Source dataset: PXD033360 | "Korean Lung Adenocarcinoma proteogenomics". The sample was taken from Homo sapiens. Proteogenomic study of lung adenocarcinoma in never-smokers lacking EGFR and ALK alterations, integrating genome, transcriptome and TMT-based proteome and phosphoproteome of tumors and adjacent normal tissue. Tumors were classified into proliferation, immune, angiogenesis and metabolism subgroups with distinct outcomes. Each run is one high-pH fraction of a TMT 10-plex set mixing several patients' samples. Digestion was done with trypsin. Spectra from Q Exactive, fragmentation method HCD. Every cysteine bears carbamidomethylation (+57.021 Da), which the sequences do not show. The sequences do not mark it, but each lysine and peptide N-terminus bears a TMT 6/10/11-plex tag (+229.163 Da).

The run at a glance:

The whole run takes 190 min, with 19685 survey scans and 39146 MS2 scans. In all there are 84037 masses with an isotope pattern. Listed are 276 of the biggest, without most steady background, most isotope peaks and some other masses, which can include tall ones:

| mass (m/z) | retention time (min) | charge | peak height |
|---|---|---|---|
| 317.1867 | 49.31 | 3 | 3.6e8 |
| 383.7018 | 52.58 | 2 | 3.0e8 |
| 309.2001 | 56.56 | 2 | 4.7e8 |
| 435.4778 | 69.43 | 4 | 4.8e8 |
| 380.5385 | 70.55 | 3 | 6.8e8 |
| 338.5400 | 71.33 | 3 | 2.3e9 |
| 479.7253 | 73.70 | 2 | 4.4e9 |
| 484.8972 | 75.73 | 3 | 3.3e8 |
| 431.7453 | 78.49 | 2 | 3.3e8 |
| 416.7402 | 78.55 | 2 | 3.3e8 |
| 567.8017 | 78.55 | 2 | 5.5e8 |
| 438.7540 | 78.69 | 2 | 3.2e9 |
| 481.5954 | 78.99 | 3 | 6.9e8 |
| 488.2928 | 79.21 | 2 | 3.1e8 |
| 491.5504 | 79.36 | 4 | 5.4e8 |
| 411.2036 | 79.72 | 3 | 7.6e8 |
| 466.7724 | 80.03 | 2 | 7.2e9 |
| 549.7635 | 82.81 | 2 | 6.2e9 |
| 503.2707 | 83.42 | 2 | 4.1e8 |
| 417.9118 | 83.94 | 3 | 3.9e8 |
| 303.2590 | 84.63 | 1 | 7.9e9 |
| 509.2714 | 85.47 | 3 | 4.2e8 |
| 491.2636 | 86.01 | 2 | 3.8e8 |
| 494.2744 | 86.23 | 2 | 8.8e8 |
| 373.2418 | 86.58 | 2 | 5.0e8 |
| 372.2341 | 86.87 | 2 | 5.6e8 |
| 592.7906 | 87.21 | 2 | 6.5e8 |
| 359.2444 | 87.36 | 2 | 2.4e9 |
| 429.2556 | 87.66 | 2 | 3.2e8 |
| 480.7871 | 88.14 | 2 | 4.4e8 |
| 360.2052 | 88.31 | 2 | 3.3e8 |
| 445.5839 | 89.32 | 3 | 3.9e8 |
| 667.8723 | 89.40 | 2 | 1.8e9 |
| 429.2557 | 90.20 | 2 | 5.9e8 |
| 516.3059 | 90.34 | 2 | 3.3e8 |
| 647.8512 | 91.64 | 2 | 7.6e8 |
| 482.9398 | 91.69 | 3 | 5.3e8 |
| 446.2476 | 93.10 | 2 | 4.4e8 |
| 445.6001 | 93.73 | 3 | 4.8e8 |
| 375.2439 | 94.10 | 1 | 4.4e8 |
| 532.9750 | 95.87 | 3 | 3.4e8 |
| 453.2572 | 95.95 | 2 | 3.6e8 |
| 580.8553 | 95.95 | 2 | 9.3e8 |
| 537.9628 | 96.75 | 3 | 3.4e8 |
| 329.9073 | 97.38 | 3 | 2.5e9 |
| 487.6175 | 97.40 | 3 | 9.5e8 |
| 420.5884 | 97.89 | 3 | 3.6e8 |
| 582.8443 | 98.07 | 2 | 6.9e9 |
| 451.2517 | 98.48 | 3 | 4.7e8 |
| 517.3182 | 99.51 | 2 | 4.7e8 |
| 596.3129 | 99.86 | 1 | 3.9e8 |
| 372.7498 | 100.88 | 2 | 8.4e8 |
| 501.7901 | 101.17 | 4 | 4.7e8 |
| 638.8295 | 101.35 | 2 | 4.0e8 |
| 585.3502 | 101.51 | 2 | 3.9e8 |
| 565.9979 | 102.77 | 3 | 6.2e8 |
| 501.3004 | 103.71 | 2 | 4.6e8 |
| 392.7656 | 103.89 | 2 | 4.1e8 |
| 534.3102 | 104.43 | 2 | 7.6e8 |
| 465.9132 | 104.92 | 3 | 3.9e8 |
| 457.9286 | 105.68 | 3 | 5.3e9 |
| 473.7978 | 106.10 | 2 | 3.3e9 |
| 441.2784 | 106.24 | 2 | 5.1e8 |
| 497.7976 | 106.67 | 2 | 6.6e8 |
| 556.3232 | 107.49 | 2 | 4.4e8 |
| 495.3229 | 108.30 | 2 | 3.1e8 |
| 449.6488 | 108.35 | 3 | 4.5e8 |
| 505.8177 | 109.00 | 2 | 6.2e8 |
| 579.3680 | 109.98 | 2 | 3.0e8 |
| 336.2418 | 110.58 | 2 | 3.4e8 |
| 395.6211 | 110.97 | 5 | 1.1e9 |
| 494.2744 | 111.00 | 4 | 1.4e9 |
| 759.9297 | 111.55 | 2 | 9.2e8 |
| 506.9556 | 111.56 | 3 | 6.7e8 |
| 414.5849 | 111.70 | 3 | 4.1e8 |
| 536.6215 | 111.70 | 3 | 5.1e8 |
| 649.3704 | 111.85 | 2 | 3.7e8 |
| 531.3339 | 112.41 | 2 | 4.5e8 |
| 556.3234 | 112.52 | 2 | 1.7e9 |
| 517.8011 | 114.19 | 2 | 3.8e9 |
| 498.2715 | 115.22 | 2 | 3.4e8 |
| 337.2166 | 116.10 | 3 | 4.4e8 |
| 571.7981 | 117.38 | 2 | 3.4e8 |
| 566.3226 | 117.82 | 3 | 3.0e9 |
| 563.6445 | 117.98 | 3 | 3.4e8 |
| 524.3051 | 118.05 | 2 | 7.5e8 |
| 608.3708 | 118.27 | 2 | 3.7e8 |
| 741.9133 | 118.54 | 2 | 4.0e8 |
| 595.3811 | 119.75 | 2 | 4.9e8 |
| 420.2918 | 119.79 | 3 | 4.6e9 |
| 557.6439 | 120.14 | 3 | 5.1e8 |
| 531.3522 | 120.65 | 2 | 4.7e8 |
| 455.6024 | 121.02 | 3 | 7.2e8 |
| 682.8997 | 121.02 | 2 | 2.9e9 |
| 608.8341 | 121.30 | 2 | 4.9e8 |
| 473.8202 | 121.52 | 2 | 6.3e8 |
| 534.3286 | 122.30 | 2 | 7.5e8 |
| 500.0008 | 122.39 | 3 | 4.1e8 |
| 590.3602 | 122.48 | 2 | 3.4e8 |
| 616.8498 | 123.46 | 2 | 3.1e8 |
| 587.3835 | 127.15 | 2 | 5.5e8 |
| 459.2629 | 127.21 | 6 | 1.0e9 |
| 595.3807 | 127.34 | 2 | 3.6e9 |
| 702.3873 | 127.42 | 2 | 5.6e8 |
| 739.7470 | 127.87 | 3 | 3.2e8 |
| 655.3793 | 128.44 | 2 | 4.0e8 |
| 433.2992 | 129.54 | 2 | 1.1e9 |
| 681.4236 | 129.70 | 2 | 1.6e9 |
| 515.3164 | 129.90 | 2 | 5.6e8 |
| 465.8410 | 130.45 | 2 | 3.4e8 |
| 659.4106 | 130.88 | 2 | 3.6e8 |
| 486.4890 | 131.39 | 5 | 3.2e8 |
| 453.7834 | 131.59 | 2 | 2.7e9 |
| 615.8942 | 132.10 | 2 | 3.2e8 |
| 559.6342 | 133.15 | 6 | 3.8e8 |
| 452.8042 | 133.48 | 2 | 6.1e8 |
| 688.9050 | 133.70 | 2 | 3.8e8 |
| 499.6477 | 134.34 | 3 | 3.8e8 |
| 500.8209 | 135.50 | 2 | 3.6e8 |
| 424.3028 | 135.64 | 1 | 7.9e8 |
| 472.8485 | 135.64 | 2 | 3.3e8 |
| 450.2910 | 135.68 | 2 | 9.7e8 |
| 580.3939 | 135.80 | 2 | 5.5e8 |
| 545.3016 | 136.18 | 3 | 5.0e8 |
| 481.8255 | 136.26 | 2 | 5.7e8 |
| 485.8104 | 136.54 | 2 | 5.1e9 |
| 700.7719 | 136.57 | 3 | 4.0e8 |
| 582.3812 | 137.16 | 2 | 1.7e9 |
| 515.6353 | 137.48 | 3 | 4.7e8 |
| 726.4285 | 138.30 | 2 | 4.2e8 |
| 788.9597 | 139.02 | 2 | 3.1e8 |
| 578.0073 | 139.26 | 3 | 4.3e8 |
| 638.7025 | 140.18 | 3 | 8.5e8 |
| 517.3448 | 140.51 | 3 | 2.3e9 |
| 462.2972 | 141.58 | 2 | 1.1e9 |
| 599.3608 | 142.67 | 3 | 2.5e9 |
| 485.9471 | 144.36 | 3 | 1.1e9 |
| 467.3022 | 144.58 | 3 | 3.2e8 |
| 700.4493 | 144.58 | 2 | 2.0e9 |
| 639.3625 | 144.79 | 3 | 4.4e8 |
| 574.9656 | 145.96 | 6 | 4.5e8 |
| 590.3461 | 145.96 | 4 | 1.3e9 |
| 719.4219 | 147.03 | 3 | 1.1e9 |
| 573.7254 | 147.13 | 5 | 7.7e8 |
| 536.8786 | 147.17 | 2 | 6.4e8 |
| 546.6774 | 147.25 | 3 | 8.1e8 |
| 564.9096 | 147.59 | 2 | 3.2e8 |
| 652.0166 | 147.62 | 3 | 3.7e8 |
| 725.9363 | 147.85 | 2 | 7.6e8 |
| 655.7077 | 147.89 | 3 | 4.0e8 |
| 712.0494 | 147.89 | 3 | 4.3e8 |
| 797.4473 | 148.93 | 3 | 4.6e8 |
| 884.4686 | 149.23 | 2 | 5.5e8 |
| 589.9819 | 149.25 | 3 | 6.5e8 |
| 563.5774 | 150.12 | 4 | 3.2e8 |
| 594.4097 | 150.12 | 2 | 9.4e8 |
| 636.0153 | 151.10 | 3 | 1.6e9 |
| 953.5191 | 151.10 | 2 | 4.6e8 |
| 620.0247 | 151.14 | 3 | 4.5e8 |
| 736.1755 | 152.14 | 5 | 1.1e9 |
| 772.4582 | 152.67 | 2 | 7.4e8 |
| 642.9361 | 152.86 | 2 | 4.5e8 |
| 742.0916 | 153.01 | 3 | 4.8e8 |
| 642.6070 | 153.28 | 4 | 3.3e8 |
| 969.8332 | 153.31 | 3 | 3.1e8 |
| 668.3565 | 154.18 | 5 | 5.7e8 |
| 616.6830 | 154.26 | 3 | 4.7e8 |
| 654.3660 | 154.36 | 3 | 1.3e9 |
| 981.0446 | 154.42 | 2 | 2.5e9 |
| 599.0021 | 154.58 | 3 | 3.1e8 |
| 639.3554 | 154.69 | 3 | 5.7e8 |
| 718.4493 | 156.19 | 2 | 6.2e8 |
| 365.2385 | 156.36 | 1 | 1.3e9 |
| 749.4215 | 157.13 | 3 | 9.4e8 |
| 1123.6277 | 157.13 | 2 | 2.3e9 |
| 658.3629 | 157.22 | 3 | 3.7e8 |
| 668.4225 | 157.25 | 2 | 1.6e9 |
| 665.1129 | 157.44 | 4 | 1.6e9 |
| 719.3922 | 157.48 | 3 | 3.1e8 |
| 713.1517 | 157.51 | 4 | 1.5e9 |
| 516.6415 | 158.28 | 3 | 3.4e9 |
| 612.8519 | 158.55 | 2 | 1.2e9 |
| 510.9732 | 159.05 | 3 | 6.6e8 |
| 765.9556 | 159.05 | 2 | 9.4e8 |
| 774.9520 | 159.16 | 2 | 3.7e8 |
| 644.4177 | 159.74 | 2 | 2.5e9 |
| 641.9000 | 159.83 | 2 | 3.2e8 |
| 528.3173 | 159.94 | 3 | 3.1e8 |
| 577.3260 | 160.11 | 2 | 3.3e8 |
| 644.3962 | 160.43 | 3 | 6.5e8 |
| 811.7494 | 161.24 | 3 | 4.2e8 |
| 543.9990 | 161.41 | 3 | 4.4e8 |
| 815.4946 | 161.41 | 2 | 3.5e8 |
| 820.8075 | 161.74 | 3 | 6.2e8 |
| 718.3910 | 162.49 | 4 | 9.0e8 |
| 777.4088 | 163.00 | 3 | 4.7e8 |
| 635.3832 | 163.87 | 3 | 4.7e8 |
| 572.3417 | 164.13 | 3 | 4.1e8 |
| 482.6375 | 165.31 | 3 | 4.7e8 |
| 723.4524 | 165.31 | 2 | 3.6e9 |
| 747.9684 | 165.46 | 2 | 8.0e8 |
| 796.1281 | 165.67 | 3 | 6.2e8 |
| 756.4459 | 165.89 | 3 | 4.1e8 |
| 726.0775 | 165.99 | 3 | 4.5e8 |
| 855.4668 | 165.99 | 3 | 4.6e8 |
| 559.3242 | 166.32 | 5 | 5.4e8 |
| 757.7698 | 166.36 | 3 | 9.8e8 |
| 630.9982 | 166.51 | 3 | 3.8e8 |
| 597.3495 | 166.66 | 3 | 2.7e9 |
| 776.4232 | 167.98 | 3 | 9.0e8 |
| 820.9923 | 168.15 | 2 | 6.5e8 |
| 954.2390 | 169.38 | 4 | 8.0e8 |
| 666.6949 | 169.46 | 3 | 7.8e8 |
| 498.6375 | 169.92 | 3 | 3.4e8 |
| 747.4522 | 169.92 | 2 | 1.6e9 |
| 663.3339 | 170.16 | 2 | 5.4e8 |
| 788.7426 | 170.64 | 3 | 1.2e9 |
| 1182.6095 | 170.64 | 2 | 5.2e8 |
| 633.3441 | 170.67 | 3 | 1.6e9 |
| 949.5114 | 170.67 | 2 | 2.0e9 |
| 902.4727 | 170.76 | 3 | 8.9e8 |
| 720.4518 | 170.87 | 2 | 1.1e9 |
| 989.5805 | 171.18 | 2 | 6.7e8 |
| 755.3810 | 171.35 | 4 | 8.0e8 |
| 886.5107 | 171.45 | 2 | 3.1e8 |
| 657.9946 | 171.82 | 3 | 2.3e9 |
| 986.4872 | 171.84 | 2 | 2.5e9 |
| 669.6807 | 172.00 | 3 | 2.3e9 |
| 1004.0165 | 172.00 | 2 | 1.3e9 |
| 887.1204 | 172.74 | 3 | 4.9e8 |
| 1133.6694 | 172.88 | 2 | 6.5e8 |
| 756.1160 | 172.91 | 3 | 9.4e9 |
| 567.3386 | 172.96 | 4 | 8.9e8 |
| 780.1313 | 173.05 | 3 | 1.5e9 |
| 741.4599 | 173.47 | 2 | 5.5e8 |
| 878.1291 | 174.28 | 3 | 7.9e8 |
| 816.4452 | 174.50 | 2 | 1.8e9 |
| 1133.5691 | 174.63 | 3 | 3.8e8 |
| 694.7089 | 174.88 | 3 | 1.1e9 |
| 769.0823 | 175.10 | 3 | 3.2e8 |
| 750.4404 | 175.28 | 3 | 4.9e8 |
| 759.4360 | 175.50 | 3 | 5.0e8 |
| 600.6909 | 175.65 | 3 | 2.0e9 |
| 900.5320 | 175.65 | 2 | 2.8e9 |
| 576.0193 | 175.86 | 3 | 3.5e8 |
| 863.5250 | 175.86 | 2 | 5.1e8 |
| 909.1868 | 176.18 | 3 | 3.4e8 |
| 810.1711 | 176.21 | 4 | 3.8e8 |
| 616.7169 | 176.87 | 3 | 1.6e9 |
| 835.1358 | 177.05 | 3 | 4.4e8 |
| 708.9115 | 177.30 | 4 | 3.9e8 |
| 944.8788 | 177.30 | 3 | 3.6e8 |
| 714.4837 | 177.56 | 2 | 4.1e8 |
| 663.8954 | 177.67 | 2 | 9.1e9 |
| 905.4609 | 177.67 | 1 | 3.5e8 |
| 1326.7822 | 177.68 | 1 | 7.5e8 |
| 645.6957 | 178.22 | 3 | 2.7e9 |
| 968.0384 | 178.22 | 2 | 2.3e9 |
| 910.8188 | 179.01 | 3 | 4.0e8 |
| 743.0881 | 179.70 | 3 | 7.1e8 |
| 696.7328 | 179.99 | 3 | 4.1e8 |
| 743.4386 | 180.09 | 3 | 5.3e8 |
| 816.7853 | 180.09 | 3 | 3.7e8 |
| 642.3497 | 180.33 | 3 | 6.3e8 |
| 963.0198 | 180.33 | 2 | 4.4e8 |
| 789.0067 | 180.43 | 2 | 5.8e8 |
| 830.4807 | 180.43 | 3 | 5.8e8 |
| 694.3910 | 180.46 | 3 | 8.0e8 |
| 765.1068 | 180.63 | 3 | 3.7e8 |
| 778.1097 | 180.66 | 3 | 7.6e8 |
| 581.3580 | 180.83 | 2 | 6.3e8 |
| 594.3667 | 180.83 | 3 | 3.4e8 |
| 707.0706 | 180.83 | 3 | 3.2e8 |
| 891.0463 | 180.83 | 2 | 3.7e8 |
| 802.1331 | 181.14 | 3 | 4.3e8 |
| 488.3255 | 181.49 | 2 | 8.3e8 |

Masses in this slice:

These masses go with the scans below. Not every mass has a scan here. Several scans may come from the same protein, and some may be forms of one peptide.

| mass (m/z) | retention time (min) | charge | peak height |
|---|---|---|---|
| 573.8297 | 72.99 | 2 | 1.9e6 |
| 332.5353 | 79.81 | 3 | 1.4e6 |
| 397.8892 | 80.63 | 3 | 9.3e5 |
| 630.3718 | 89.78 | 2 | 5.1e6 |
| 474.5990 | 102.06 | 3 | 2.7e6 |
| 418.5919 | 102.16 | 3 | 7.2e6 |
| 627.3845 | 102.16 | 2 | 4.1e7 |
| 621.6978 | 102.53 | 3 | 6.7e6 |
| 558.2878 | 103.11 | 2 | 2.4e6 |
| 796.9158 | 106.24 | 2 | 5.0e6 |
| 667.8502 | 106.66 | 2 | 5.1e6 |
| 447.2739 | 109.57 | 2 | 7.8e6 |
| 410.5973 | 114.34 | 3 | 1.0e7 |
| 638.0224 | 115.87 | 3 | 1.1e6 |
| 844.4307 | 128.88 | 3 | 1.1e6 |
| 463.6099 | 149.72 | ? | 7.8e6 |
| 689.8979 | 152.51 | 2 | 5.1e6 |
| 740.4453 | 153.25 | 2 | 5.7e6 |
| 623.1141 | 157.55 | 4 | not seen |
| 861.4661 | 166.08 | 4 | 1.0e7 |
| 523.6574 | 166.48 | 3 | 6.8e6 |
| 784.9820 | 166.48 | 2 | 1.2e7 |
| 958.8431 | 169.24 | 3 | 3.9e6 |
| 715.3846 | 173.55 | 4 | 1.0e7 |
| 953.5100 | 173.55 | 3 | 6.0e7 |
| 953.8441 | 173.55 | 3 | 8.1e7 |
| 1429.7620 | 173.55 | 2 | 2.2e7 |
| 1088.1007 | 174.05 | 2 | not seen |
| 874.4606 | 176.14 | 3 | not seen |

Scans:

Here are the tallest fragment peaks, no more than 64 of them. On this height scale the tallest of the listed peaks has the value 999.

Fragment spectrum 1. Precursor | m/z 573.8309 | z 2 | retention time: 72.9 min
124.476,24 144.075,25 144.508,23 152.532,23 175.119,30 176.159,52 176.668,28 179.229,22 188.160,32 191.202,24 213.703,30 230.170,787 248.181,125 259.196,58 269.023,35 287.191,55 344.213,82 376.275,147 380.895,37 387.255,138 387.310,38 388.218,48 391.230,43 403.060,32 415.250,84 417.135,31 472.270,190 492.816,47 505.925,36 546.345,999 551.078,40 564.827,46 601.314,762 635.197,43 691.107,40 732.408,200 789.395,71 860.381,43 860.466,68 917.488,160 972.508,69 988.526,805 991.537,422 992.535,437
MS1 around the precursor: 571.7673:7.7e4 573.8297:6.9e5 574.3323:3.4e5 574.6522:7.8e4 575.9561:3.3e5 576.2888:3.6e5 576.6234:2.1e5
Candidate: GGAGEP(ox)GK [0.75]
Protein: Collagen alpha-1(III) chain (COL3A1, P02461) (or a close relative), if the peptide is right
Peaks accounted for: y1 = 376.275, y3 = 546.345, y5 = 732.408, y7 = 860.466, b1 = 287.191, b2 = 344.213, b3 = 415.250, b4 = 472.270, b5 = 601.314, a1 = 259.196, a3 = 387.255, precursor-H2O++ = 564.827, intact tag = 230.170

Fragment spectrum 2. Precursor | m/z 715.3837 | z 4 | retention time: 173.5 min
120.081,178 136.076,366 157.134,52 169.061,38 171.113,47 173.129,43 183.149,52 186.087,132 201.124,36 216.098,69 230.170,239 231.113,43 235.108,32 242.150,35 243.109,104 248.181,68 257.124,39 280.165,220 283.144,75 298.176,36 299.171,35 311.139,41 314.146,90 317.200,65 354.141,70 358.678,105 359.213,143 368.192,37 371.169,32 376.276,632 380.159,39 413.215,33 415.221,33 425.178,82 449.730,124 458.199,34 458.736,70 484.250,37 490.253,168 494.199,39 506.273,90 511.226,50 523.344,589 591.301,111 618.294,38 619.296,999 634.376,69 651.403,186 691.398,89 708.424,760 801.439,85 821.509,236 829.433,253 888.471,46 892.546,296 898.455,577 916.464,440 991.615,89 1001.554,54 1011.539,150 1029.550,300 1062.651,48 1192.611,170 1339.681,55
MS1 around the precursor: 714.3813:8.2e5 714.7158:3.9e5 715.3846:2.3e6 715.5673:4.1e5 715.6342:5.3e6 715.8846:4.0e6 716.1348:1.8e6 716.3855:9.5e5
Candidate: EMEPISIYFSQGGQAVAIGQFK [0.99]
Protein: V-set and immunoglobulin domain-containing protein 1 (VSIG1, Q86XK7)
Peaks accounted for: y1 = 376.276, y2 = 523.344, y3 = 651.403, y4 = 708.424, y5 = 821.509, y6 = 892.546, y7 = 991.615, y8 = 1062.651, b1 = 359.213, b2 = 490.253, b3 = 619.296, b5 = 829.433, b6 = 916.464, b7 = 1029.550, b8 = 1192.611, b9 = 1339.681, y3-NH3 = 634.376, y4-NH3 = 691.398, b6-H2O = 898.455, b7-H2O = 1011.539, a3 = 591.301, a5 = 801.439, a6 = 888.471, a7 = 1001.554, int AV = 171.113, int IS-CO = 173.129, int QG = 186.087, int IS = 201.124, int SQ = 216.098, int FS = 235.108, int AVA = 242.150, int QGG = 243.109, int GQA = 257.124, int PIS-H2O = 280.165, int YF-CO = 283.144, int PIS = 298.176, int QAV = 299.171, int YF = 311.139, int GGQA = 314.146, int QGGQ = 371.169, imm(F) = 120.081, imm(Y) = 136.076, intact tag = 230.170

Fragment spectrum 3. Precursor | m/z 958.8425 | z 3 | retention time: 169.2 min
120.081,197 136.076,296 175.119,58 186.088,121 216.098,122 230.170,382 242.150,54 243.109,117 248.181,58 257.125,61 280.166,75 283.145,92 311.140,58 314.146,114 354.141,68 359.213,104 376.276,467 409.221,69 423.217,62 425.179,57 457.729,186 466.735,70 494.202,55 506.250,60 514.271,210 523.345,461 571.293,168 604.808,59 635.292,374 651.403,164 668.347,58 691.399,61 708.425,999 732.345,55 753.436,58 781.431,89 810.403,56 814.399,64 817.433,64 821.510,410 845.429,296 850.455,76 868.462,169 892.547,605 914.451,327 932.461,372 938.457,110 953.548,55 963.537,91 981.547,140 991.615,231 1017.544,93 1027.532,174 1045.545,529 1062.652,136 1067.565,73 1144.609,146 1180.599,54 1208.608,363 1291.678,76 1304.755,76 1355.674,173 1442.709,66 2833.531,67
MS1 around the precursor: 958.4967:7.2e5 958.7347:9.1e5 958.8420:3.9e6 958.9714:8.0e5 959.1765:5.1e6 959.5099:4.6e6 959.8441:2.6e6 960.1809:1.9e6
Compared with scan 2, this peptide measures about 16.00 Da heavier. Recurring here: that scan's y1, y2, y3, y4, y5, y6, y7 and y8. Shifted by that mass: scan 2's b2 to 506.250, b3 to 635.292, b5 to 845.429, b6 to 932.461, b7 to 1045.545.
Candidate: EM(ox)EPISIYFSQGGQAVAIGQFK [0.99]
Protein: V-set and immunoglobulin domain-containing protein 1 (VSIG1, Q86XK7)
Peaks accounted for: y1 = 376.276, y2 = 523.345, y3 = 651.403, y4 = 708.425, y5 = 821.510, y6 = 892.547, y7 = 991.615, y8 = 1062.652, y11 = 1304.755, b1 = 359.213, b2 = 506.250, b3 = 635.292, b4 = 732.345, b5 = 845.429, b6 = 932.461, b7 = 1045.545, b8 = 1208.608, b9 = 1355.674, b10 = 1442.709, y4-NH3 = 691.399, b3-CH4SO = 571.293, b4-CH4SO = 668.347, b5-CH4SO = 781.431, b6-CH4SO = 868.462, b6-H2O = 914.451, b7-CH4SO = 981.547, b7-H2O = 1027.532, b8-CH4SO = 1144.609, b9-CH4SO = 1291.678, a5 = 817.433, a7 = 1017.544, int QG = 186.088, int SQ = 216.098, int AVA = 242.150, int QGG = 243.109, int GQA = 257.125, int YF-CO = 283.145, int YF = 311.140, int GGQA = 314.146, imm(F) = 120.081, imm(Y) = 136.076, intact tag = 230.170

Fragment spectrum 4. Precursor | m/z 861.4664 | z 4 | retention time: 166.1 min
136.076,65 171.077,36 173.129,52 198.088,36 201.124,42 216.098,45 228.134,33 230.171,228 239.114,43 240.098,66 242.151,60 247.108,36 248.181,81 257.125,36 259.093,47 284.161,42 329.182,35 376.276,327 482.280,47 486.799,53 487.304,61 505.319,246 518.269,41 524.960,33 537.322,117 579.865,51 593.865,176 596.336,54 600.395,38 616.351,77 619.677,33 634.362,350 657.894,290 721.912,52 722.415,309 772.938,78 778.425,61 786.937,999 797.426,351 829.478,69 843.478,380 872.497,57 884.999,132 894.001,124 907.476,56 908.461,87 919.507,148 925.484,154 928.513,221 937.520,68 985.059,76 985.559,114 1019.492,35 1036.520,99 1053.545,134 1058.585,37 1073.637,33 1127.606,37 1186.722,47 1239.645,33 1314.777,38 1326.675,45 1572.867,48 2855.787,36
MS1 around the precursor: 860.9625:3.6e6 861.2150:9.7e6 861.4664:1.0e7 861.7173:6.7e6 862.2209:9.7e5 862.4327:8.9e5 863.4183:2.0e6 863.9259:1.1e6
Candidate: QKQETLQEEITSLQSSVQQYEEK as its M+2 isotope [0.98]
Protein: GRIP and coiled-coil domain-containing protein 2 (GCC2, Q8IWJ2)
Peaks accounted for: y1 = 376.276, y2 = 505.319, y3 = 634.362, y4 = 797.426, y5 = 925.484, y6 = 1053.545, y8 = 1239.645, y9 = 1326.675, b4++ = 486.799, b5 = 1073.637, b5++ = 537.322, b6 = 1186.722, b6++ = 593.865, b7 = 1314.777, b7++ = 657.894, b8++ = 722.415, b9 = 1572.867, b9++ = 786.937, b10++ = 843.478, b11++ = 894.001, b12++ = 937.520, y2-H2O = 487.304, y3-H2O = 616.351, y5-H2O = 907.476, y5-NH3 = 908.461, y6-NH3 = 1036.520, y6-H2O++ = 518.269, b9-NH3++ = 778.425, b11-H2O++ = 884.999, b12-H2O++ = 928.513, b13-H2O++ = 985.059, int SL-CO = 173.129, int QS-H2O = 198.088, int SL = 201.124, int QS = 216.098, int VQ = 228.134, int LQ = 242.151, int QQ = 257.125, int EE = 259.093, int SLQ = 329.182, imm(Y) = 136.076, intact tag = 230.171, b13-H2O++ M+1 = 985.559

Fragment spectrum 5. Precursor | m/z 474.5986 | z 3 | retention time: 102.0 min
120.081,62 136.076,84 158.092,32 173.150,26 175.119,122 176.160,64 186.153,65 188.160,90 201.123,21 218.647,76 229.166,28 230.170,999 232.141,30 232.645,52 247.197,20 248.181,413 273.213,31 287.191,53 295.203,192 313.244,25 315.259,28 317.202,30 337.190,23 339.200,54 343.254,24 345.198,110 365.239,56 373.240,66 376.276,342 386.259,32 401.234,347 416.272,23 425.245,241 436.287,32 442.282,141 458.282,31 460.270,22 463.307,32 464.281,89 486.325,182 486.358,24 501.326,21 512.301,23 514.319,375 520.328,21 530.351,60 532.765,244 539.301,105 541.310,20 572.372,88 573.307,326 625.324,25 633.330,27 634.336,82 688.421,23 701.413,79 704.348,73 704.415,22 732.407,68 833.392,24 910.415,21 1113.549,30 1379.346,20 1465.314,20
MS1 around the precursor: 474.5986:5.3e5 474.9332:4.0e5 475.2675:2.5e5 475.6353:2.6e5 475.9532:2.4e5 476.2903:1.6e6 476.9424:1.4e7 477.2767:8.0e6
Candidate: DLDMEGRK [0.98]
Protein: Phosphatidylcholine transfer protein (PCTP, Q9UKL6)
Peaks accounted for: y1 = 376.276, y3++ = 295.203, y5++ = 425.245, y7++ = 539.301, b1 = 345.198, b2 = 458.282, b3 = 573.307, b4 = 704.348, b5 = 833.392, y3-NH3 = 572.372, y4-NH3 = 701.413, a1 = 317.202, intact tag = 230.170

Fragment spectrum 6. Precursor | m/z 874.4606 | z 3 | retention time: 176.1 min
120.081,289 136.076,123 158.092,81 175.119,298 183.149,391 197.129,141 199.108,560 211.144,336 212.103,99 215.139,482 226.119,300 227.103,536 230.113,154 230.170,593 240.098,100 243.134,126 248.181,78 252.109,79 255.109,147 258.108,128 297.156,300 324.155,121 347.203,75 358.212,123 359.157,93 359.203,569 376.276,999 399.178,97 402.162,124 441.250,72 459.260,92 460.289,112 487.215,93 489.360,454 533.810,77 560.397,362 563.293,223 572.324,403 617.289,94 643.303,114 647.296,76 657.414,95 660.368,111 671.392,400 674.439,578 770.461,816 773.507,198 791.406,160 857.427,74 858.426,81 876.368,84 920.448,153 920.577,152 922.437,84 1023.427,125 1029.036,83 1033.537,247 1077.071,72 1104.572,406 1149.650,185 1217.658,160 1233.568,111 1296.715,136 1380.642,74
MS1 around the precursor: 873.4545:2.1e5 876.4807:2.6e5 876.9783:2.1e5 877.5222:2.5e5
Candidate: VQDVVPQALLDQYLSM(ox)TDPSR as its M+1 isotope [0.60]
Protein: Serine/threonine-protein phosphatase 4 regulatory subunit 1 (PPP4R1, Q8TF05), if the peptide is right
Peaks accounted for: y1 = 175.119, y3 = 359.203, y8 = 922.437, b3 = 572.324, b4 = 671.392, b5 = 770.461, y1-NH3 = 158.092, y8-CH4SO = 858.426, imm(Y) = 136.076, intact tag = 230.170

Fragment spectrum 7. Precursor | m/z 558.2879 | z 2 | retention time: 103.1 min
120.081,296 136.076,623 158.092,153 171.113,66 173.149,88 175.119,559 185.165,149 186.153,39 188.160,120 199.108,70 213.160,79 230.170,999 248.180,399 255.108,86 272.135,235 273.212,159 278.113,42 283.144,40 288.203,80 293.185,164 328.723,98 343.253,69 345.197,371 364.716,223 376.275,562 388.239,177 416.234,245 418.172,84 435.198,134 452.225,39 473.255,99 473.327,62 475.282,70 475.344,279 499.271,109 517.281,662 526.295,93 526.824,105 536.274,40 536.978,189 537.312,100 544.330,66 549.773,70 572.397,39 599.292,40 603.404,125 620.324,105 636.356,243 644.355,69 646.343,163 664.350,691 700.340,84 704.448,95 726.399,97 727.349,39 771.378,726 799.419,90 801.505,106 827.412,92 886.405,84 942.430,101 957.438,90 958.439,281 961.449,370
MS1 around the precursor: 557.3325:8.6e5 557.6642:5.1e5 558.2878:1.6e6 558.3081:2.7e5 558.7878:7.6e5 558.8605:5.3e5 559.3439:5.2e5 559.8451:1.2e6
Candidate: DATFYNR [0.99]
Protein: Protein KRI1 homolog (KRI1, Q8N9T8)
Peaks accounted for: y1 = 175.119, y3 = 452.225, y4 = 599.292, y5 = 700.340, y6 = 771.378, b1 = 345.197, b2 = 416.234, b3 = 517.281, b4 = 664.350, b5 = 827.412, y1-NH3 = 158.092, y2-NH3 = 272.135, y3-NH3 = 435.198, b3-H2O = 499.271, b4-H2O = 646.343, a2 = 388.239, a4 = 636.356, a5 = 799.419, precursor-NH3++ = 549.773, int YN = 278.113, imm(F) = 120.081, imm(Y) = 136.076, intact tag = 230.170

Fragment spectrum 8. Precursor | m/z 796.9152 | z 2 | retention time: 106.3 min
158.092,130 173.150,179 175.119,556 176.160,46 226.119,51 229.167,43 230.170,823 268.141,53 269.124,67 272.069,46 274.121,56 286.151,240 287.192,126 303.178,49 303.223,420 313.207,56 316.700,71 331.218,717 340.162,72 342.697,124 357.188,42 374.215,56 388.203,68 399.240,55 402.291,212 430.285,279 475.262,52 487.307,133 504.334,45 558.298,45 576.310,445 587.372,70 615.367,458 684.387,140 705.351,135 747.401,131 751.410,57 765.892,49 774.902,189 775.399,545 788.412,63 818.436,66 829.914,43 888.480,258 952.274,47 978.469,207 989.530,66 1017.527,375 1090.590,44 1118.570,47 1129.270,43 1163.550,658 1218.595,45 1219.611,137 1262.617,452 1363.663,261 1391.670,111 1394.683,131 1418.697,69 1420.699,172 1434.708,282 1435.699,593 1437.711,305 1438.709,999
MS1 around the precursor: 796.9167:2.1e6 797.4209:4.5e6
Candidate: TVGQCLETTAQR [0.99]
Protein: Medium-chain acyl-CoA ligase ACSF2, mitochondrial (ACSF2, Q96CM8)
Peaks accounted for: y1 = 175.119, y2 = 303.178, y3 = 374.215, y4 = 475.262, y5 = 576.310, y6 = 705.351, y7 = 818.436, y8 = 978.469, y10 = 1163.550, y11 = 1262.617, b1 = 331.218, b2 = 430.285, b3 = 487.307, b4 = 615.367, b5 = 775.399, b6 = 888.480, b7 = 1017.527, b8 = 1118.570, b9 = 1219.611, y1-NH3 = 158.092, y2-NH3 = 286.151, y3-NH3 = 357.188, y5-H2O = 558.298, a1 = 303.223, a2 = 402.291, a4 = 587.372, a5 = 747.401, a7 = 989.530, precursor-NH3++ = 788.412, int CL = 274.121, intact tag = 230.170

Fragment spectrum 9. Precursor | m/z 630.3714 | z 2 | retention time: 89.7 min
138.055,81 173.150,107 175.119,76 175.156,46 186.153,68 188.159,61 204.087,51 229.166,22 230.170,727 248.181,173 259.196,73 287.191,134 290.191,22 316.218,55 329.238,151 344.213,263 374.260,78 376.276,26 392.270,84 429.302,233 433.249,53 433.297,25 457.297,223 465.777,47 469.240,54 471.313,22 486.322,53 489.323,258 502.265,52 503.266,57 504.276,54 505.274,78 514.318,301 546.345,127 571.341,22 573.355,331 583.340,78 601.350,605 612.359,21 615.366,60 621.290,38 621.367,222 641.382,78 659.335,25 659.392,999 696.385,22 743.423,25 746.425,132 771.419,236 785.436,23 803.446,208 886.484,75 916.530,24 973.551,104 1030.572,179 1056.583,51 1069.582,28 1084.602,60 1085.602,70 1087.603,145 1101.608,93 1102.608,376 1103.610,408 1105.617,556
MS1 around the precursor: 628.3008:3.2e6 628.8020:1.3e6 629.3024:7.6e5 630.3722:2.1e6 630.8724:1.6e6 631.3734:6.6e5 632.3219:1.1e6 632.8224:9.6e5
Candidate: GGLGSP(ox)GP(ox)K [0.90]
Protein: Collagen alpha-1(III) chain (COL3A1, P02461)
Peaks accounted for: y1 = 376.276, y2 = 489.323, y3 = 546.345, y4 = 659.392, y5 = 746.425, y6 = 803.446, y7 = 916.530, y8 = 973.551, b1 = 287.191, b2 = 344.213, b3 = 457.297, b4 = 514.318, b5 = 601.350, b7 = 771.419, y2-H2O = 471.313, y4-H2O = 641.382, y6-H2O = 785.436, b5-H2O = 583.340, b6-H2O = 696.385, a1 = 259.196, a2 = 316.218, a3 = 429.302, a4 = 486.322, a5 = 573.355, a7 = 743.423, precursor-H2O++ = 621.367, intact tag = 230.170

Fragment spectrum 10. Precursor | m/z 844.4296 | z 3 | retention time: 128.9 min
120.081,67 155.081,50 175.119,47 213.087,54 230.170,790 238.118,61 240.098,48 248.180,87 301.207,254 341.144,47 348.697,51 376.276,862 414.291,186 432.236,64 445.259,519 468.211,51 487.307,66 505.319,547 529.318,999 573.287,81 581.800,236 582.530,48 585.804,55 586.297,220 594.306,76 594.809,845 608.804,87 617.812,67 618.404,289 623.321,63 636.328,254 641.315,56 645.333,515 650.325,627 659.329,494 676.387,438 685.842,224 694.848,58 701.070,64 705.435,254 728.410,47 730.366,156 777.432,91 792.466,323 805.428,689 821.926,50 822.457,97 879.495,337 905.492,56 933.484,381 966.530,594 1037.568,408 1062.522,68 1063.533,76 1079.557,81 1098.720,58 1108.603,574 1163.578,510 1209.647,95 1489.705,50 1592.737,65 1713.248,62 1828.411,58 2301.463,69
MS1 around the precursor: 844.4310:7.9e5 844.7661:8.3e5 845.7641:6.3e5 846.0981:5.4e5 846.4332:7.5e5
Candidate: ALDFEQEMAMVASSSSLEK [0.99]
Protein: POTE ankyrin domain family member J (POTEJ, P0CG39)
Peaks accounted for: y1 = 376.276, y2 = 505.319, y3 = 618.404, y4 = 705.435, y5 = 792.466, y6 = 879.495, y7 = 966.530, y8 = 1037.568, b1 = 301.207, b2 = 414.291, b3 = 529.318, b4 = 676.387, b5 = 805.428, b6 = 933.484, b7 = 1062.522, y2-H2O = 487.307, a5 = 777.432, a6 = 905.492, imm(F) = 120.081, intact tag = 230.170, b7 M+1 = 1063.533

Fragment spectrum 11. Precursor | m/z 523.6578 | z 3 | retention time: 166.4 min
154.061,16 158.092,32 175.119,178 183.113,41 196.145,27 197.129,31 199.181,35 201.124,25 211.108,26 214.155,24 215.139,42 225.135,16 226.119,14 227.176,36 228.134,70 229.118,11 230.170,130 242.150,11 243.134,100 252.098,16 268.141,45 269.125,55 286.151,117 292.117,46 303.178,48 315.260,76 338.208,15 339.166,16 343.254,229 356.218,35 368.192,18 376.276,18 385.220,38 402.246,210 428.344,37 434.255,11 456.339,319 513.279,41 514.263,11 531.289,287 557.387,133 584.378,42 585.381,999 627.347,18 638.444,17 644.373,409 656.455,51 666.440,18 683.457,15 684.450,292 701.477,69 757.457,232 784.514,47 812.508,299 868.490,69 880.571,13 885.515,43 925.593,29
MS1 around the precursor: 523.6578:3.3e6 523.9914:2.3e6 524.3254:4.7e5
Candidate: LLEVQILEVQR [0.99]
Protein: GRIP and coiled-coil domain-containing protein 2 (GCC2, Q8IWJ2)
Peaks accounted for: y1 = 175.119, y2 = 303.178, y3 = 402.246, y4 = 531.289, y5 = 644.373, y6 = 757.457, y7 = 885.515, b1 = 343.254, b2 = 456.339, b3 = 585.381, b4 = 684.450, b5 = 812.508, b6 = 925.593, y1-NH3 = 158.092, y2-NH3 = 286.151, y3-NH3 = 385.220, y4-H2O = 513.279, y4-NH3 = 514.263, y5-NH3 = 627.347, y7-NH3 = 868.490, y7-H2O++ = 434.255, b4-H2O = 666.440, a1 = 315.260, a2 = 428.344, a3 = 557.387, a4 = 656.455, a5 = 784.514, int IL-CO = 199.181, int EV-CO = 201.124, int EV-H2O = 211.108, int QI-CO = 214.155, int LE-CO = 215.139, int IL = 227.176, int VQ = 228.134, int EV = 229.118, int QI = 242.150, int LE = 243.134, int ILE-H2O = 338.208, int ILE = 356.218, intact tag = 230.170

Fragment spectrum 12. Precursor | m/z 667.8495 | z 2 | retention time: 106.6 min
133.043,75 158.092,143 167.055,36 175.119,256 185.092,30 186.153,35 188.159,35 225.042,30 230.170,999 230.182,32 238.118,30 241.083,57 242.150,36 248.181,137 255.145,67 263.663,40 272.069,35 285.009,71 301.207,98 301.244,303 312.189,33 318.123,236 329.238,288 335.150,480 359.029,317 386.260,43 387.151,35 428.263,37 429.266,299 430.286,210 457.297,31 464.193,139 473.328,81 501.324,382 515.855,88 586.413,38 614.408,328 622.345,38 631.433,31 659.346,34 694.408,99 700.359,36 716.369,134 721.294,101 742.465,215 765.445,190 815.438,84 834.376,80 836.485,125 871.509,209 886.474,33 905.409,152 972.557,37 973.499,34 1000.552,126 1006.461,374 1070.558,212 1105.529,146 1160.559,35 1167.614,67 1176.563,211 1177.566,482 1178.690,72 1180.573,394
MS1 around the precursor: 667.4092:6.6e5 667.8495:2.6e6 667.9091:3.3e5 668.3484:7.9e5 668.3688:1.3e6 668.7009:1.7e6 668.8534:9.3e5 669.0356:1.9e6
Candidate: VTALQEECR [0.99]
Protein: GRIP and coiled-coil domain-containing protein 2 (GCC2, Q8IWJ2)
Peaks accounted for: y1 = 175.119, y2 = 335.150, y3 = 464.193, y5 = 721.294, y6 = 834.376, y7 = 905.409, y8 = 1006.461, b1 = 329.238, b2 = 430.286, b3 = 501.324, b4 = 614.408, b5 = 742.465, b6 = 871.509, b7 = 1000.552, y1-NH3 = 158.092, y2-NH3 = 318.123, a1 = 301.244, a3 = 473.328, a4 = 586.413, a7 = 972.557, int LQ = 242.150, int QEE = 387.151, imm(C(cam)) = 133.043, intact tag = 230.170

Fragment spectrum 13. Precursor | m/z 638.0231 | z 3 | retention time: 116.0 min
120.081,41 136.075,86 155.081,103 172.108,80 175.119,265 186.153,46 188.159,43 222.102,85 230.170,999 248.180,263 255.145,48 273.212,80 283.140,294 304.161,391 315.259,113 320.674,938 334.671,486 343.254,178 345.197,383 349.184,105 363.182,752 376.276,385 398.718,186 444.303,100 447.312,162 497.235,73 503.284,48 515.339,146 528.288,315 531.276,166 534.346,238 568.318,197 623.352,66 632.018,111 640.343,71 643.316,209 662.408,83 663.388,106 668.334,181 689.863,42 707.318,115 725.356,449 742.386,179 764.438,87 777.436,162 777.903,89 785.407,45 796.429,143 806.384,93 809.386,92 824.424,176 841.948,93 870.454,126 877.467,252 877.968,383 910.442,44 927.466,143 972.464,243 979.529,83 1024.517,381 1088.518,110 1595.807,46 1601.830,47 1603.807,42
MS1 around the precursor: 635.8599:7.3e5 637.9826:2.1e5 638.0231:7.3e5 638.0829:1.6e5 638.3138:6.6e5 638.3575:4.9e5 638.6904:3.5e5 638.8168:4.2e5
Candidate: LTAFDRTNTESAK [0.99]
Protein: Rabenosyn-5 (RBSN, Q9H1K0)
Peaks accounted for: y1 = 376.276, y2 = 447.312, y3 = 534.346, y4 = 663.388, y5 = 764.438, y7 = 979.529, y8++ = 568.318, y12++ = 785.407, b1 = 343.254, b2 = 444.303, b3 = 515.339, b4 = 662.408, b5 = 777.436, b10++ = 689.863, a1 = 315.259, precursor-H2O+++ = 632.018, imm(F) = 120.081, intact tag = 230.170

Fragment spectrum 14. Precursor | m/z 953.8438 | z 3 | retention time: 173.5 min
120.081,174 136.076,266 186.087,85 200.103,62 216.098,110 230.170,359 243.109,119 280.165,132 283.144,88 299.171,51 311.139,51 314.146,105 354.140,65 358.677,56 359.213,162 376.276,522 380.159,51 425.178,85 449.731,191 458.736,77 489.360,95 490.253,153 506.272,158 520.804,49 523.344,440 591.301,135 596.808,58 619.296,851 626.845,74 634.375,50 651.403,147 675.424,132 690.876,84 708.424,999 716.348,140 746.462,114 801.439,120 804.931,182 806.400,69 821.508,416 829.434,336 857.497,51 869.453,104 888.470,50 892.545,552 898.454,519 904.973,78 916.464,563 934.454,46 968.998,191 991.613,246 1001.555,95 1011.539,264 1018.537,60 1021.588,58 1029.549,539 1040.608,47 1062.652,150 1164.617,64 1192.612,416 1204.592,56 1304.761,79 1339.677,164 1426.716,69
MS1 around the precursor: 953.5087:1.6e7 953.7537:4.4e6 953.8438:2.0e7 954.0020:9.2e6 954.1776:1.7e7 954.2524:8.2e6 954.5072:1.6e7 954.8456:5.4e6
Candidate: EMEPISIYFSQGGQAVAIGQFK as its M+1 isotope [0.99]
Protein: V-set and immunoglobulin domain-containing protein 1 (VSIG1, Q86XK7)
Peaks accounted for: y1 = 376.276, y2 = 523.344, y3 = 651.403, y4 = 708.424, y5 = 821.508, y6 = 892.545, y7 = 991.613, y8 = 1062.652, y11 = 1304.761, b1 = 359.213, b2 = 490.253, b3 = 619.296, b4 = 716.348, b5 = 829.434, b6 = 916.464, b7 = 1029.549, b8 = 1192.612, b9 = 1339.677, b10 = 1426.716, y3-NH3 = 634.375, b6-H2O = 898.454, b7-H2O = 1011.539, a3 = 591.301, a5 = 801.439, a6 = 888.470, a7 = 1001.555, a8 = 1164.617, int QG = 186.087, int QA = 200.103, int SQ = 216.098, int QGG = 243.109, int YF-CO = 283.144, int QAV = 299.171, int YF = 311.139, int GGQA = 314.146, imm(F) = 120.081, imm(Y) = 136.076, intact tag = 230.170

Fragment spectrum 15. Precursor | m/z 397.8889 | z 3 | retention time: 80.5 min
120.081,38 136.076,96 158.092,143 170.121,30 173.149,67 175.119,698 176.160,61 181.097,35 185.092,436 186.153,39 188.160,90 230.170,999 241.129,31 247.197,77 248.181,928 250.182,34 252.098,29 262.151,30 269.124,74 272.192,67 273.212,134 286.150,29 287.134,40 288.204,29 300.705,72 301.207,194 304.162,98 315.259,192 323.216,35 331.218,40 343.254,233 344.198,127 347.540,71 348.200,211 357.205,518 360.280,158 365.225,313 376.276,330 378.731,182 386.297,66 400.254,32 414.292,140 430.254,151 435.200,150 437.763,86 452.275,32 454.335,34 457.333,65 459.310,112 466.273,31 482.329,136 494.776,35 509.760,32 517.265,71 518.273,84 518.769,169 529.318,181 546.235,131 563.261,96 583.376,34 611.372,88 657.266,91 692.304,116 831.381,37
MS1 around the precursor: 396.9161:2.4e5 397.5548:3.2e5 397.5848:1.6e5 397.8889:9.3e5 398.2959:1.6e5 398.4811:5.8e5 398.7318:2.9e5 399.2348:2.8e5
Candidate: LREQMER as its M+1 isotope [0.99]
Protein: Medium-chain acyl-CoA ligase ACSF2, mitochondrial (ACSF2, Q96CM8)
Peaks accounted for: y1 = 175.119, y2 = 304.162, y3 = 435.200, y4 = 563.261, y5 = 692.304, b1 = 343.254, b2++ = 250.182, b4++ = 378.731, y1-NH3 = 158.092, y2-H2O = 286.150, y2-NH3 = 287.134, y4-NH3 = 546.235, y6-NH3 = 831.381, b2-NH3 = 482.329, b3-NH3 = 611.372, a1 = 315.259, intact tag = 230.170

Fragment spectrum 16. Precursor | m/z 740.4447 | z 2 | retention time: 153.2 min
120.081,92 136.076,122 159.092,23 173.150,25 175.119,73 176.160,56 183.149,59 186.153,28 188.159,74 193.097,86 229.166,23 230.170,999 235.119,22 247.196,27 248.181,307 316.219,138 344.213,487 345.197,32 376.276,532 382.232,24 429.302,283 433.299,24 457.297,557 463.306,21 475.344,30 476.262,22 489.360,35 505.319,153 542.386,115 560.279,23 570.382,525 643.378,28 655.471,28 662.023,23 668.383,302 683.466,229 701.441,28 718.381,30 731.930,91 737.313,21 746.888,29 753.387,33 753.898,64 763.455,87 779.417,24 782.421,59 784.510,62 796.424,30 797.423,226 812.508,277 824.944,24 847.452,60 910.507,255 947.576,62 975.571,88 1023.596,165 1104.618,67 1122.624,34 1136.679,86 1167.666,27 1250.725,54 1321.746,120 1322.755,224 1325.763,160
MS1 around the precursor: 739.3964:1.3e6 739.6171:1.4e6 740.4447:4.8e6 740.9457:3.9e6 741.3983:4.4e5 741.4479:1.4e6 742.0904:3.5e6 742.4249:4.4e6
Candidate: NLLLEYEK [0.99]
Protein: GRIP and coiled-coil domain-containing protein 2 (GCC2, Q8IWJ2)
Peaks accounted for: y1 = 376.276, y2 = 505.319, y3 = 668.383, y4 = 797.423, y5 = 910.507, y6 = 1023.596, y7 = 1136.679, b1 = 344.213, b2 = 457.297, b3 = 570.382, b4 = 683.466, b5 = 812.508, b6 = 975.571, b7 = 1104.618, y4-H2O = 779.417, a1 = 316.219, a2 = 429.302, a3 = 542.386, a4 = 655.471, a5 = 784.510, a6 = 947.576, precursor-NH3++ = 731.930, imm(Y) = 136.076, intact tag = 230.170

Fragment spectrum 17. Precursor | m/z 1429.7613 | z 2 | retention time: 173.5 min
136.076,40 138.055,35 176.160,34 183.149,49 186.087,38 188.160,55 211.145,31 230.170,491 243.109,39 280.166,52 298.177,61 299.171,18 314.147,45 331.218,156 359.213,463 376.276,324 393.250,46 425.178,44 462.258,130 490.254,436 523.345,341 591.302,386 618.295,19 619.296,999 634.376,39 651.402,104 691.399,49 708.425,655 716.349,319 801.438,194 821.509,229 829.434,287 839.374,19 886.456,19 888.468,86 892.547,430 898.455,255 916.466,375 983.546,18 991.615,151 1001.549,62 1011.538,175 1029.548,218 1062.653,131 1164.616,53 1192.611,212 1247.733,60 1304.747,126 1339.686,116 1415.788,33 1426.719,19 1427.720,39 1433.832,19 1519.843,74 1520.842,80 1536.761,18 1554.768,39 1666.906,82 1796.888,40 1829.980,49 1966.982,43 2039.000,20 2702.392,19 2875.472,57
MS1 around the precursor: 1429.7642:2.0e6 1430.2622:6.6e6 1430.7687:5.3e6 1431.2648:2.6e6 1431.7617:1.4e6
The same neutral mass as scan 2, in a different charge state and at about the same time. Recurring here: that scan's y1, y2, y3, y4, y5, y6, y7 and y8.
Candidate: EMEPISIYFSQGGQAVAIGQFK [0.99]
Protein: V-set and immunoglobulin domain-containing protein 1 (VSIG1, Q86XK7)
Peaks accounted for: y1 = 376.276, y2 = 523.345, y3 = 651.402, y4 = 708.425, y5 = 821.509, y6 = 892.547, y7 = 991.615, y8 = 1062.653, y10 = 1247.733, y11 = 1304.747, y13 = 1519.843, y14 = 1666.906, y15 = 1829.980, b1 = 359.213, b2 = 490.254, b3 = 619.296, b4 = 716.349, b5 = 829.434, b6 = 916.466, b7 = 1029.548, b8 = 1192.611, b9 = 1339.686, b10 = 1426.719, b11 = 1554.768, b14 = 1796.888, b16 = 1966.982, y3-NH3 = 634.376, y4-NH3 = 691.399, y12-NH3 = 1415.788, b6-H2O = 898.455, b7-H2O = 1011.538, b11-H2O = 1536.761, a1 = 331.218, a2 = 462.258, a3 = 591.302, a5 = 801.438, a6 = 888.468, a7 = 1001.549, a8 = 1164.616, int PI-CO = 183.149, int QG = 186.087, int PI = 211.145, int QGG = 243.109, int PIS-H2O = 280.166, int PIS = 298.177, int QAV = 299.171, int GGQA = 314.147, imm(Y) = 136.076, intact tag = 230.170, y13 M+1 = 1520.842

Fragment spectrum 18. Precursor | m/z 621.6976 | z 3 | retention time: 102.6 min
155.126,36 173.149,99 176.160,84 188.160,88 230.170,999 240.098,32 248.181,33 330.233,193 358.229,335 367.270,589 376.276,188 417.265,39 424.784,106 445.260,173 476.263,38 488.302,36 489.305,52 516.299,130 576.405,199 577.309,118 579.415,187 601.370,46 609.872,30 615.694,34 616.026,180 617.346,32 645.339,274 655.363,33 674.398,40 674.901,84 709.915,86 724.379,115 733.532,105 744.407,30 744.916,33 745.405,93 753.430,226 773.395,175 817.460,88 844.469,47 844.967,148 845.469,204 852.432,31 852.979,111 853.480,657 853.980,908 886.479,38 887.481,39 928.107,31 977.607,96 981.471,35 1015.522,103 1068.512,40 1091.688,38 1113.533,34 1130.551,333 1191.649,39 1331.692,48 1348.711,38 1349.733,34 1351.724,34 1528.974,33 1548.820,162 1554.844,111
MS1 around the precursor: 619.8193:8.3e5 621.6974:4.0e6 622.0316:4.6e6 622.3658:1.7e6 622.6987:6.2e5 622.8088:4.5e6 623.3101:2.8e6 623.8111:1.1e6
Candidate: QSAEQLEDKK [0.99]
Protein: Phosphoacetylglucosamine mutase (PGM3, O95394)
Peaks accounted for: y1 = 376.276, y2 = 733.532, y2++ = 367.270, y3++ = 424.784, y4 = 977.607, y4++ = 489.305, y6++ = 609.872, y7++ = 674.398, y8++ = 709.915, y9++ = 753.430, b1 = 358.229, b2 = 445.260, b3 = 516.299, b4 = 645.339, b5 = 773.395, b6 = 886.479, b7 = 1015.522, b8 = 1130.551, b9++ = 744.407, y9-NH3++ = 744.916, b8-NH3 = 1113.533, a1 = 330.233, a2 = 417.265, a3 = 488.302, a4 = 617.346, a5 = 745.405, precursor-H2O+++ = 615.694, precursor-NH3+++ = 616.026, intact tag = 230.170, b6 M+1 = 887.481

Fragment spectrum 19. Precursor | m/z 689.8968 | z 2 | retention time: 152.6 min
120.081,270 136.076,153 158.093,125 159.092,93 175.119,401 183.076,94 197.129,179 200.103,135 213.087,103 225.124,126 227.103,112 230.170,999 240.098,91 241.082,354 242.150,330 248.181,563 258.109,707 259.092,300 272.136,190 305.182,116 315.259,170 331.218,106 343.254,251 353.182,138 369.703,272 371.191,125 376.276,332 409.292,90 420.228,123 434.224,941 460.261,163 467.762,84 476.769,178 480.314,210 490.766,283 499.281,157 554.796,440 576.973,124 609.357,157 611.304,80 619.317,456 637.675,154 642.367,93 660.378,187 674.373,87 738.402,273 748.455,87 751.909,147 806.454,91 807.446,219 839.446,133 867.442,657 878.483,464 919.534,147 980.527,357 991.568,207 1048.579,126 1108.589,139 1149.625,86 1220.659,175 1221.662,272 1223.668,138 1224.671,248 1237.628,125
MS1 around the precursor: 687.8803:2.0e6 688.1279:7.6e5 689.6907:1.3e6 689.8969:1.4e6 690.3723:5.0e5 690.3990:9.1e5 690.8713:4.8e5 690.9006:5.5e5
Candidate: TELSFALVNR [0.99]
Protein: Bis(5'-adenosyl)-triphosphatase (FHIT, P49789)
Peaks accounted for: y1 = 175.119, y7 = 806.454, y8 = 919.534, y9 = 1048.579, b1 = 331.218, b2 = 460.261, b4 = 660.378, b5 = 807.446, b6 = 878.483, b7 = 991.568, y1-NH3 = 158.093, y2-NH3 = 272.136, b4-H2O = 642.367, imm(F) = 120.081, intact tag = 230.170

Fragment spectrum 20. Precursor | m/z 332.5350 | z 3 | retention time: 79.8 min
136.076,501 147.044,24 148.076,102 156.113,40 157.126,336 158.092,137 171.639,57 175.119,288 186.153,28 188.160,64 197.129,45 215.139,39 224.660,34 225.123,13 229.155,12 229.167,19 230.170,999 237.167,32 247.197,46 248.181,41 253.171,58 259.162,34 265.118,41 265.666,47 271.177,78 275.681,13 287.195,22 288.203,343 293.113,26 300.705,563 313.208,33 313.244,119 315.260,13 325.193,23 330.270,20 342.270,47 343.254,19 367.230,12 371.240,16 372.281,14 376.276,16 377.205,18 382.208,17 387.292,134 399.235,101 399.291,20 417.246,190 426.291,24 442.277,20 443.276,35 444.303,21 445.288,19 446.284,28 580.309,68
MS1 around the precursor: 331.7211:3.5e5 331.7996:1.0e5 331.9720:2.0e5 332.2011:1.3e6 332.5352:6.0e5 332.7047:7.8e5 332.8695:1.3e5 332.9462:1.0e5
Candidate: no reliable match

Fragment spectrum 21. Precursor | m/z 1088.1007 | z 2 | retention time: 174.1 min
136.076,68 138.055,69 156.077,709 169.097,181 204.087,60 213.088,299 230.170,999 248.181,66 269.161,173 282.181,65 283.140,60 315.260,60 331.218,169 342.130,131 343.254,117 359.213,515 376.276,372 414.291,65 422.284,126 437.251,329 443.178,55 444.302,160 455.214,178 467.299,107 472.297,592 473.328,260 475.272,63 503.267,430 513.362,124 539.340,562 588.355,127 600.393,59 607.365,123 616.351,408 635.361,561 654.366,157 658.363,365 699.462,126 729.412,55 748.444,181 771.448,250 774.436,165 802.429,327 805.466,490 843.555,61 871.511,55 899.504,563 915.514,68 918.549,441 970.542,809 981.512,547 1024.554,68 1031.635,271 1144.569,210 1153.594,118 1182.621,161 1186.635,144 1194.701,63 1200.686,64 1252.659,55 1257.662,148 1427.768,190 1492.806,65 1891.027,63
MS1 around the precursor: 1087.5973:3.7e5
Candidate: ELYLGLLYPTEDYK [0.99]
Protein: Trafficking protein particle complex subunit 2-like protein (TRAPPC2L, Q9UL33)
Peaks accounted for: y1 = 376.276, y2 = 539.340, y3 = 654.366, y6 = 981.512, y7 = 1144.569, y8 = 1257.662, y10 = 1427.768, b1 = 359.213, b2 = 472.297, b3 = 635.361, b4 = 748.444, b5 = 805.466, b6 = 918.549, b7 = 1031.635, b8 = 1194.701, a1 = 331.218, a2 = 444.302, a3 = 607.365, int PTED = 443.178, imm(Y) = 136.076, intact tag = 230.170

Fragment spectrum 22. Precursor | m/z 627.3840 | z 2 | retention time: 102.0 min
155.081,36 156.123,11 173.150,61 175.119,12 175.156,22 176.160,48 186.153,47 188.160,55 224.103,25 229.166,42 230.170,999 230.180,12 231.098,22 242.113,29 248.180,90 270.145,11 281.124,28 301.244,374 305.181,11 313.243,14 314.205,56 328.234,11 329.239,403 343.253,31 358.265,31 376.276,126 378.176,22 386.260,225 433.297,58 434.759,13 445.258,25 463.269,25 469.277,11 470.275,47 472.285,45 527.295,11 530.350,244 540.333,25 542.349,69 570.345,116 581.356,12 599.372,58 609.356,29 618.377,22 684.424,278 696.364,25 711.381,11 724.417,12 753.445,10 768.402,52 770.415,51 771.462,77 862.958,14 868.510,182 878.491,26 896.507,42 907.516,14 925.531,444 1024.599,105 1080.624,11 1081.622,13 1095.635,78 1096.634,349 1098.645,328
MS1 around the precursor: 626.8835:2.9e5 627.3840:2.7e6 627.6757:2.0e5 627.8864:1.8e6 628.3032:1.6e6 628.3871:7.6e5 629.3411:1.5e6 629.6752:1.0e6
Candidate: VGPSGPPGK [0.99]
Protein: Collagen alpha-1(III) chain (COL3A1, P02461)
Peaks accounted for: y1 = 376.276, y2 = 433.297, y3 = 530.350, y4++ = 314.205, y5 = 684.424, y6 = 771.462, y7 = 868.510, y7++ = 434.759, y8 = 925.531, y8++ = 463.269, b1 = 329.239, b2 = 386.260, b4 = 570.345, b6 = 724.417, b8 = 878.491, y6-H2O = 753.445, y8-H2O = 907.516, b5-H2O = 609.356, a1 = 301.244, a2 = 358.265, a4 = 542.349, precursor-H2O++ = 618.377, int GP = 155.081, int GPS-H2O = 224.103, int GPS = 242.113, intact tag = 230.170

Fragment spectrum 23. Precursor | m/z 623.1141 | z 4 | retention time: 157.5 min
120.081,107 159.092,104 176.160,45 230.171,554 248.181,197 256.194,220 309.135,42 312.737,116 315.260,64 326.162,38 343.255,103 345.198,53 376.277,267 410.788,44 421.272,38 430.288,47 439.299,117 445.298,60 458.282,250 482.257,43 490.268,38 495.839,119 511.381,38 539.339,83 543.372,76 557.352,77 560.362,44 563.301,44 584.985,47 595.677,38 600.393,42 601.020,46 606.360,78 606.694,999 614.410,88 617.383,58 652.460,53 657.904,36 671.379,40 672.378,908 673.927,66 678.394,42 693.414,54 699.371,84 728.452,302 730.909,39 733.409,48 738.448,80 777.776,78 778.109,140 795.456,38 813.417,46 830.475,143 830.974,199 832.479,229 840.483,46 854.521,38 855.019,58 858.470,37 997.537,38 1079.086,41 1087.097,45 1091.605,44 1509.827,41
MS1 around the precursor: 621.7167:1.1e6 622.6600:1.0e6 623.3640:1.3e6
Candidate: LDVDWRELNELGSKK [0.99]
Protein: Complement C2 (C2, P06681)
Peaks accounted for: y1 = 376.277, y3++ = 410.788, y4++ = 439.299, y5++ = 495.839, y6++ = 560.362, y7++ = 617.383, y8++ = 673.927, y9++ = 738.448, y11+++ = 606.694, b1 = 343.255, b2 = 458.282, b3 = 557.352, b4 = 672.378, b3-H2O = 539.339, b6-NH3 = 997.537, b7-H2O++ = 563.301, a1 = 315.260, a2 = 430.288, int SK = 445.298, imm(W) = 159.092, intact tag = 230.171

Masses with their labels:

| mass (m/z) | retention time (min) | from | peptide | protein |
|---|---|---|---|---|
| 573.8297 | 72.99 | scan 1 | GGAGEP(ox)GK (uncertain) | COL3A1 (or a close relative), if the peptide is right |
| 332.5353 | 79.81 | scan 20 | not assigned | - |
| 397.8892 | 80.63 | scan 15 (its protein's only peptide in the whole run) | LREQMER as its M+1 isotope | ACSF2 (rests on one peptide) |
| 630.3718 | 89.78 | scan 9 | GGLGSP(ox)GP(ox)K | COL3A1 |
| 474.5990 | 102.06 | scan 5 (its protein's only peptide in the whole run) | DLDMEGRK | PCTP (rests on one peptide) |
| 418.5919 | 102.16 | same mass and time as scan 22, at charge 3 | VGPSGPPGK | COL3A1 |
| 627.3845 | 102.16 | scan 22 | VGPSGPPGK | COL3A1 |
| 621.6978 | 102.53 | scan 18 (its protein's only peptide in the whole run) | QSAEQLEDKK | PGM3 (rests on one peptide) |
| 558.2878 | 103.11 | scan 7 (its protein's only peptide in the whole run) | DATFYNR | KRI1 (rests on one peptide) |
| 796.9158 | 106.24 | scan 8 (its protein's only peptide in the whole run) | TVGQCLETTAQR | ACSF2 (rests on one peptide) |
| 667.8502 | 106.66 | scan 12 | VTALQEECR | GCC2 |
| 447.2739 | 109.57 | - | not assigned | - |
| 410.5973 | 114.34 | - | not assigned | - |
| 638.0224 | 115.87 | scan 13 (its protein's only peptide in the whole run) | LTAFDRTNTESAK | RBSN (rests on one peptide) |
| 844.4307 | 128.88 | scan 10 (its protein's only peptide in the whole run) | ALDFEQEMAMVASSSSLEK | POTEJ (rests on one peptide) |
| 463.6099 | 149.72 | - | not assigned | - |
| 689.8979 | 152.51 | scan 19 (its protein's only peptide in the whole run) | TELSFALVNR | FHIT (rests on one peptide) |
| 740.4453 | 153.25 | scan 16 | NLLLEYEK | GCC2 |
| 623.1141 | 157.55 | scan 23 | LDVDWRELNELGSKK | C2 |
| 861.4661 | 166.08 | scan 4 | QKQETLQEEITSLQSSVQQYEEK as its M+2 isotope | GCC2 |
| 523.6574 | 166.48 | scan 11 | LLEVQILEVQR | GCC2 |
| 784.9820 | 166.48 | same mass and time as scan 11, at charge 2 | LLEVQILEVQR | GCC2 |
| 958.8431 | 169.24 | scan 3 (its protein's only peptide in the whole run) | EM(ox)EPISIYFSQGGQAVAIGQFK | VSIG1 (rests on one peptide) |
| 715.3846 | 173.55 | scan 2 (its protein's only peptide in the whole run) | EMEPISIYFSQGGQAVAIGQFK | VSIG1 (rests on one peptide) |
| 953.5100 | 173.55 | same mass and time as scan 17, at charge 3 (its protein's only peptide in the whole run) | EMEPISIYFSQGGQAVAIGQFK | VSIG1 (rests on one peptide) |
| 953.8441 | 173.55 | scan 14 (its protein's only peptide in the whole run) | EMEPISIYFSQGGQAVAIGQFK as its M+1 isotope | VSIG1 (rests on one peptide) |
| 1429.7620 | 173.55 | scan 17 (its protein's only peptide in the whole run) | EMEPISIYFSQGGQAVAIGQFK | VSIG1 (rests on one peptide) |
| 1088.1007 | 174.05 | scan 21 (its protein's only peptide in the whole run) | ELYLGLLYPTEDYK | TRAPPC2L (rests on one peptide) |
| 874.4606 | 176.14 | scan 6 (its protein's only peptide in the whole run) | VQDVVPQALLDQYLSM(ox)TDPSR as its M+1 isotope (uncertain) | PPP4R1, if the peptide is right (rests on one peptide) |

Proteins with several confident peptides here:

- Scans 4, 11, 12 and 16: 4 peptides of GRIP and coiled-coil domain-containing protein 2 (GCC2, Q8IWJ2). These scans cover residues 1021-1028, 1084-1094, 1195-1217 and 1299-1307 of its 1684 residues.
- Scans 8 and 15: 2 peptides of Medium-chain acyl-CoA ligase ACSF2, mitochondrial (ACSF2, Q96CM8). These scans cover residues 73-84 and 605-611 of its 615 residues.
- Scans 9 and 22: 2 peptides of Collagen alpha-1(III) chain (COL3A1, P02461). These scans cover residues 732-740 and 1142-1150 of its 1466 residues. Scan 1 may belong here too.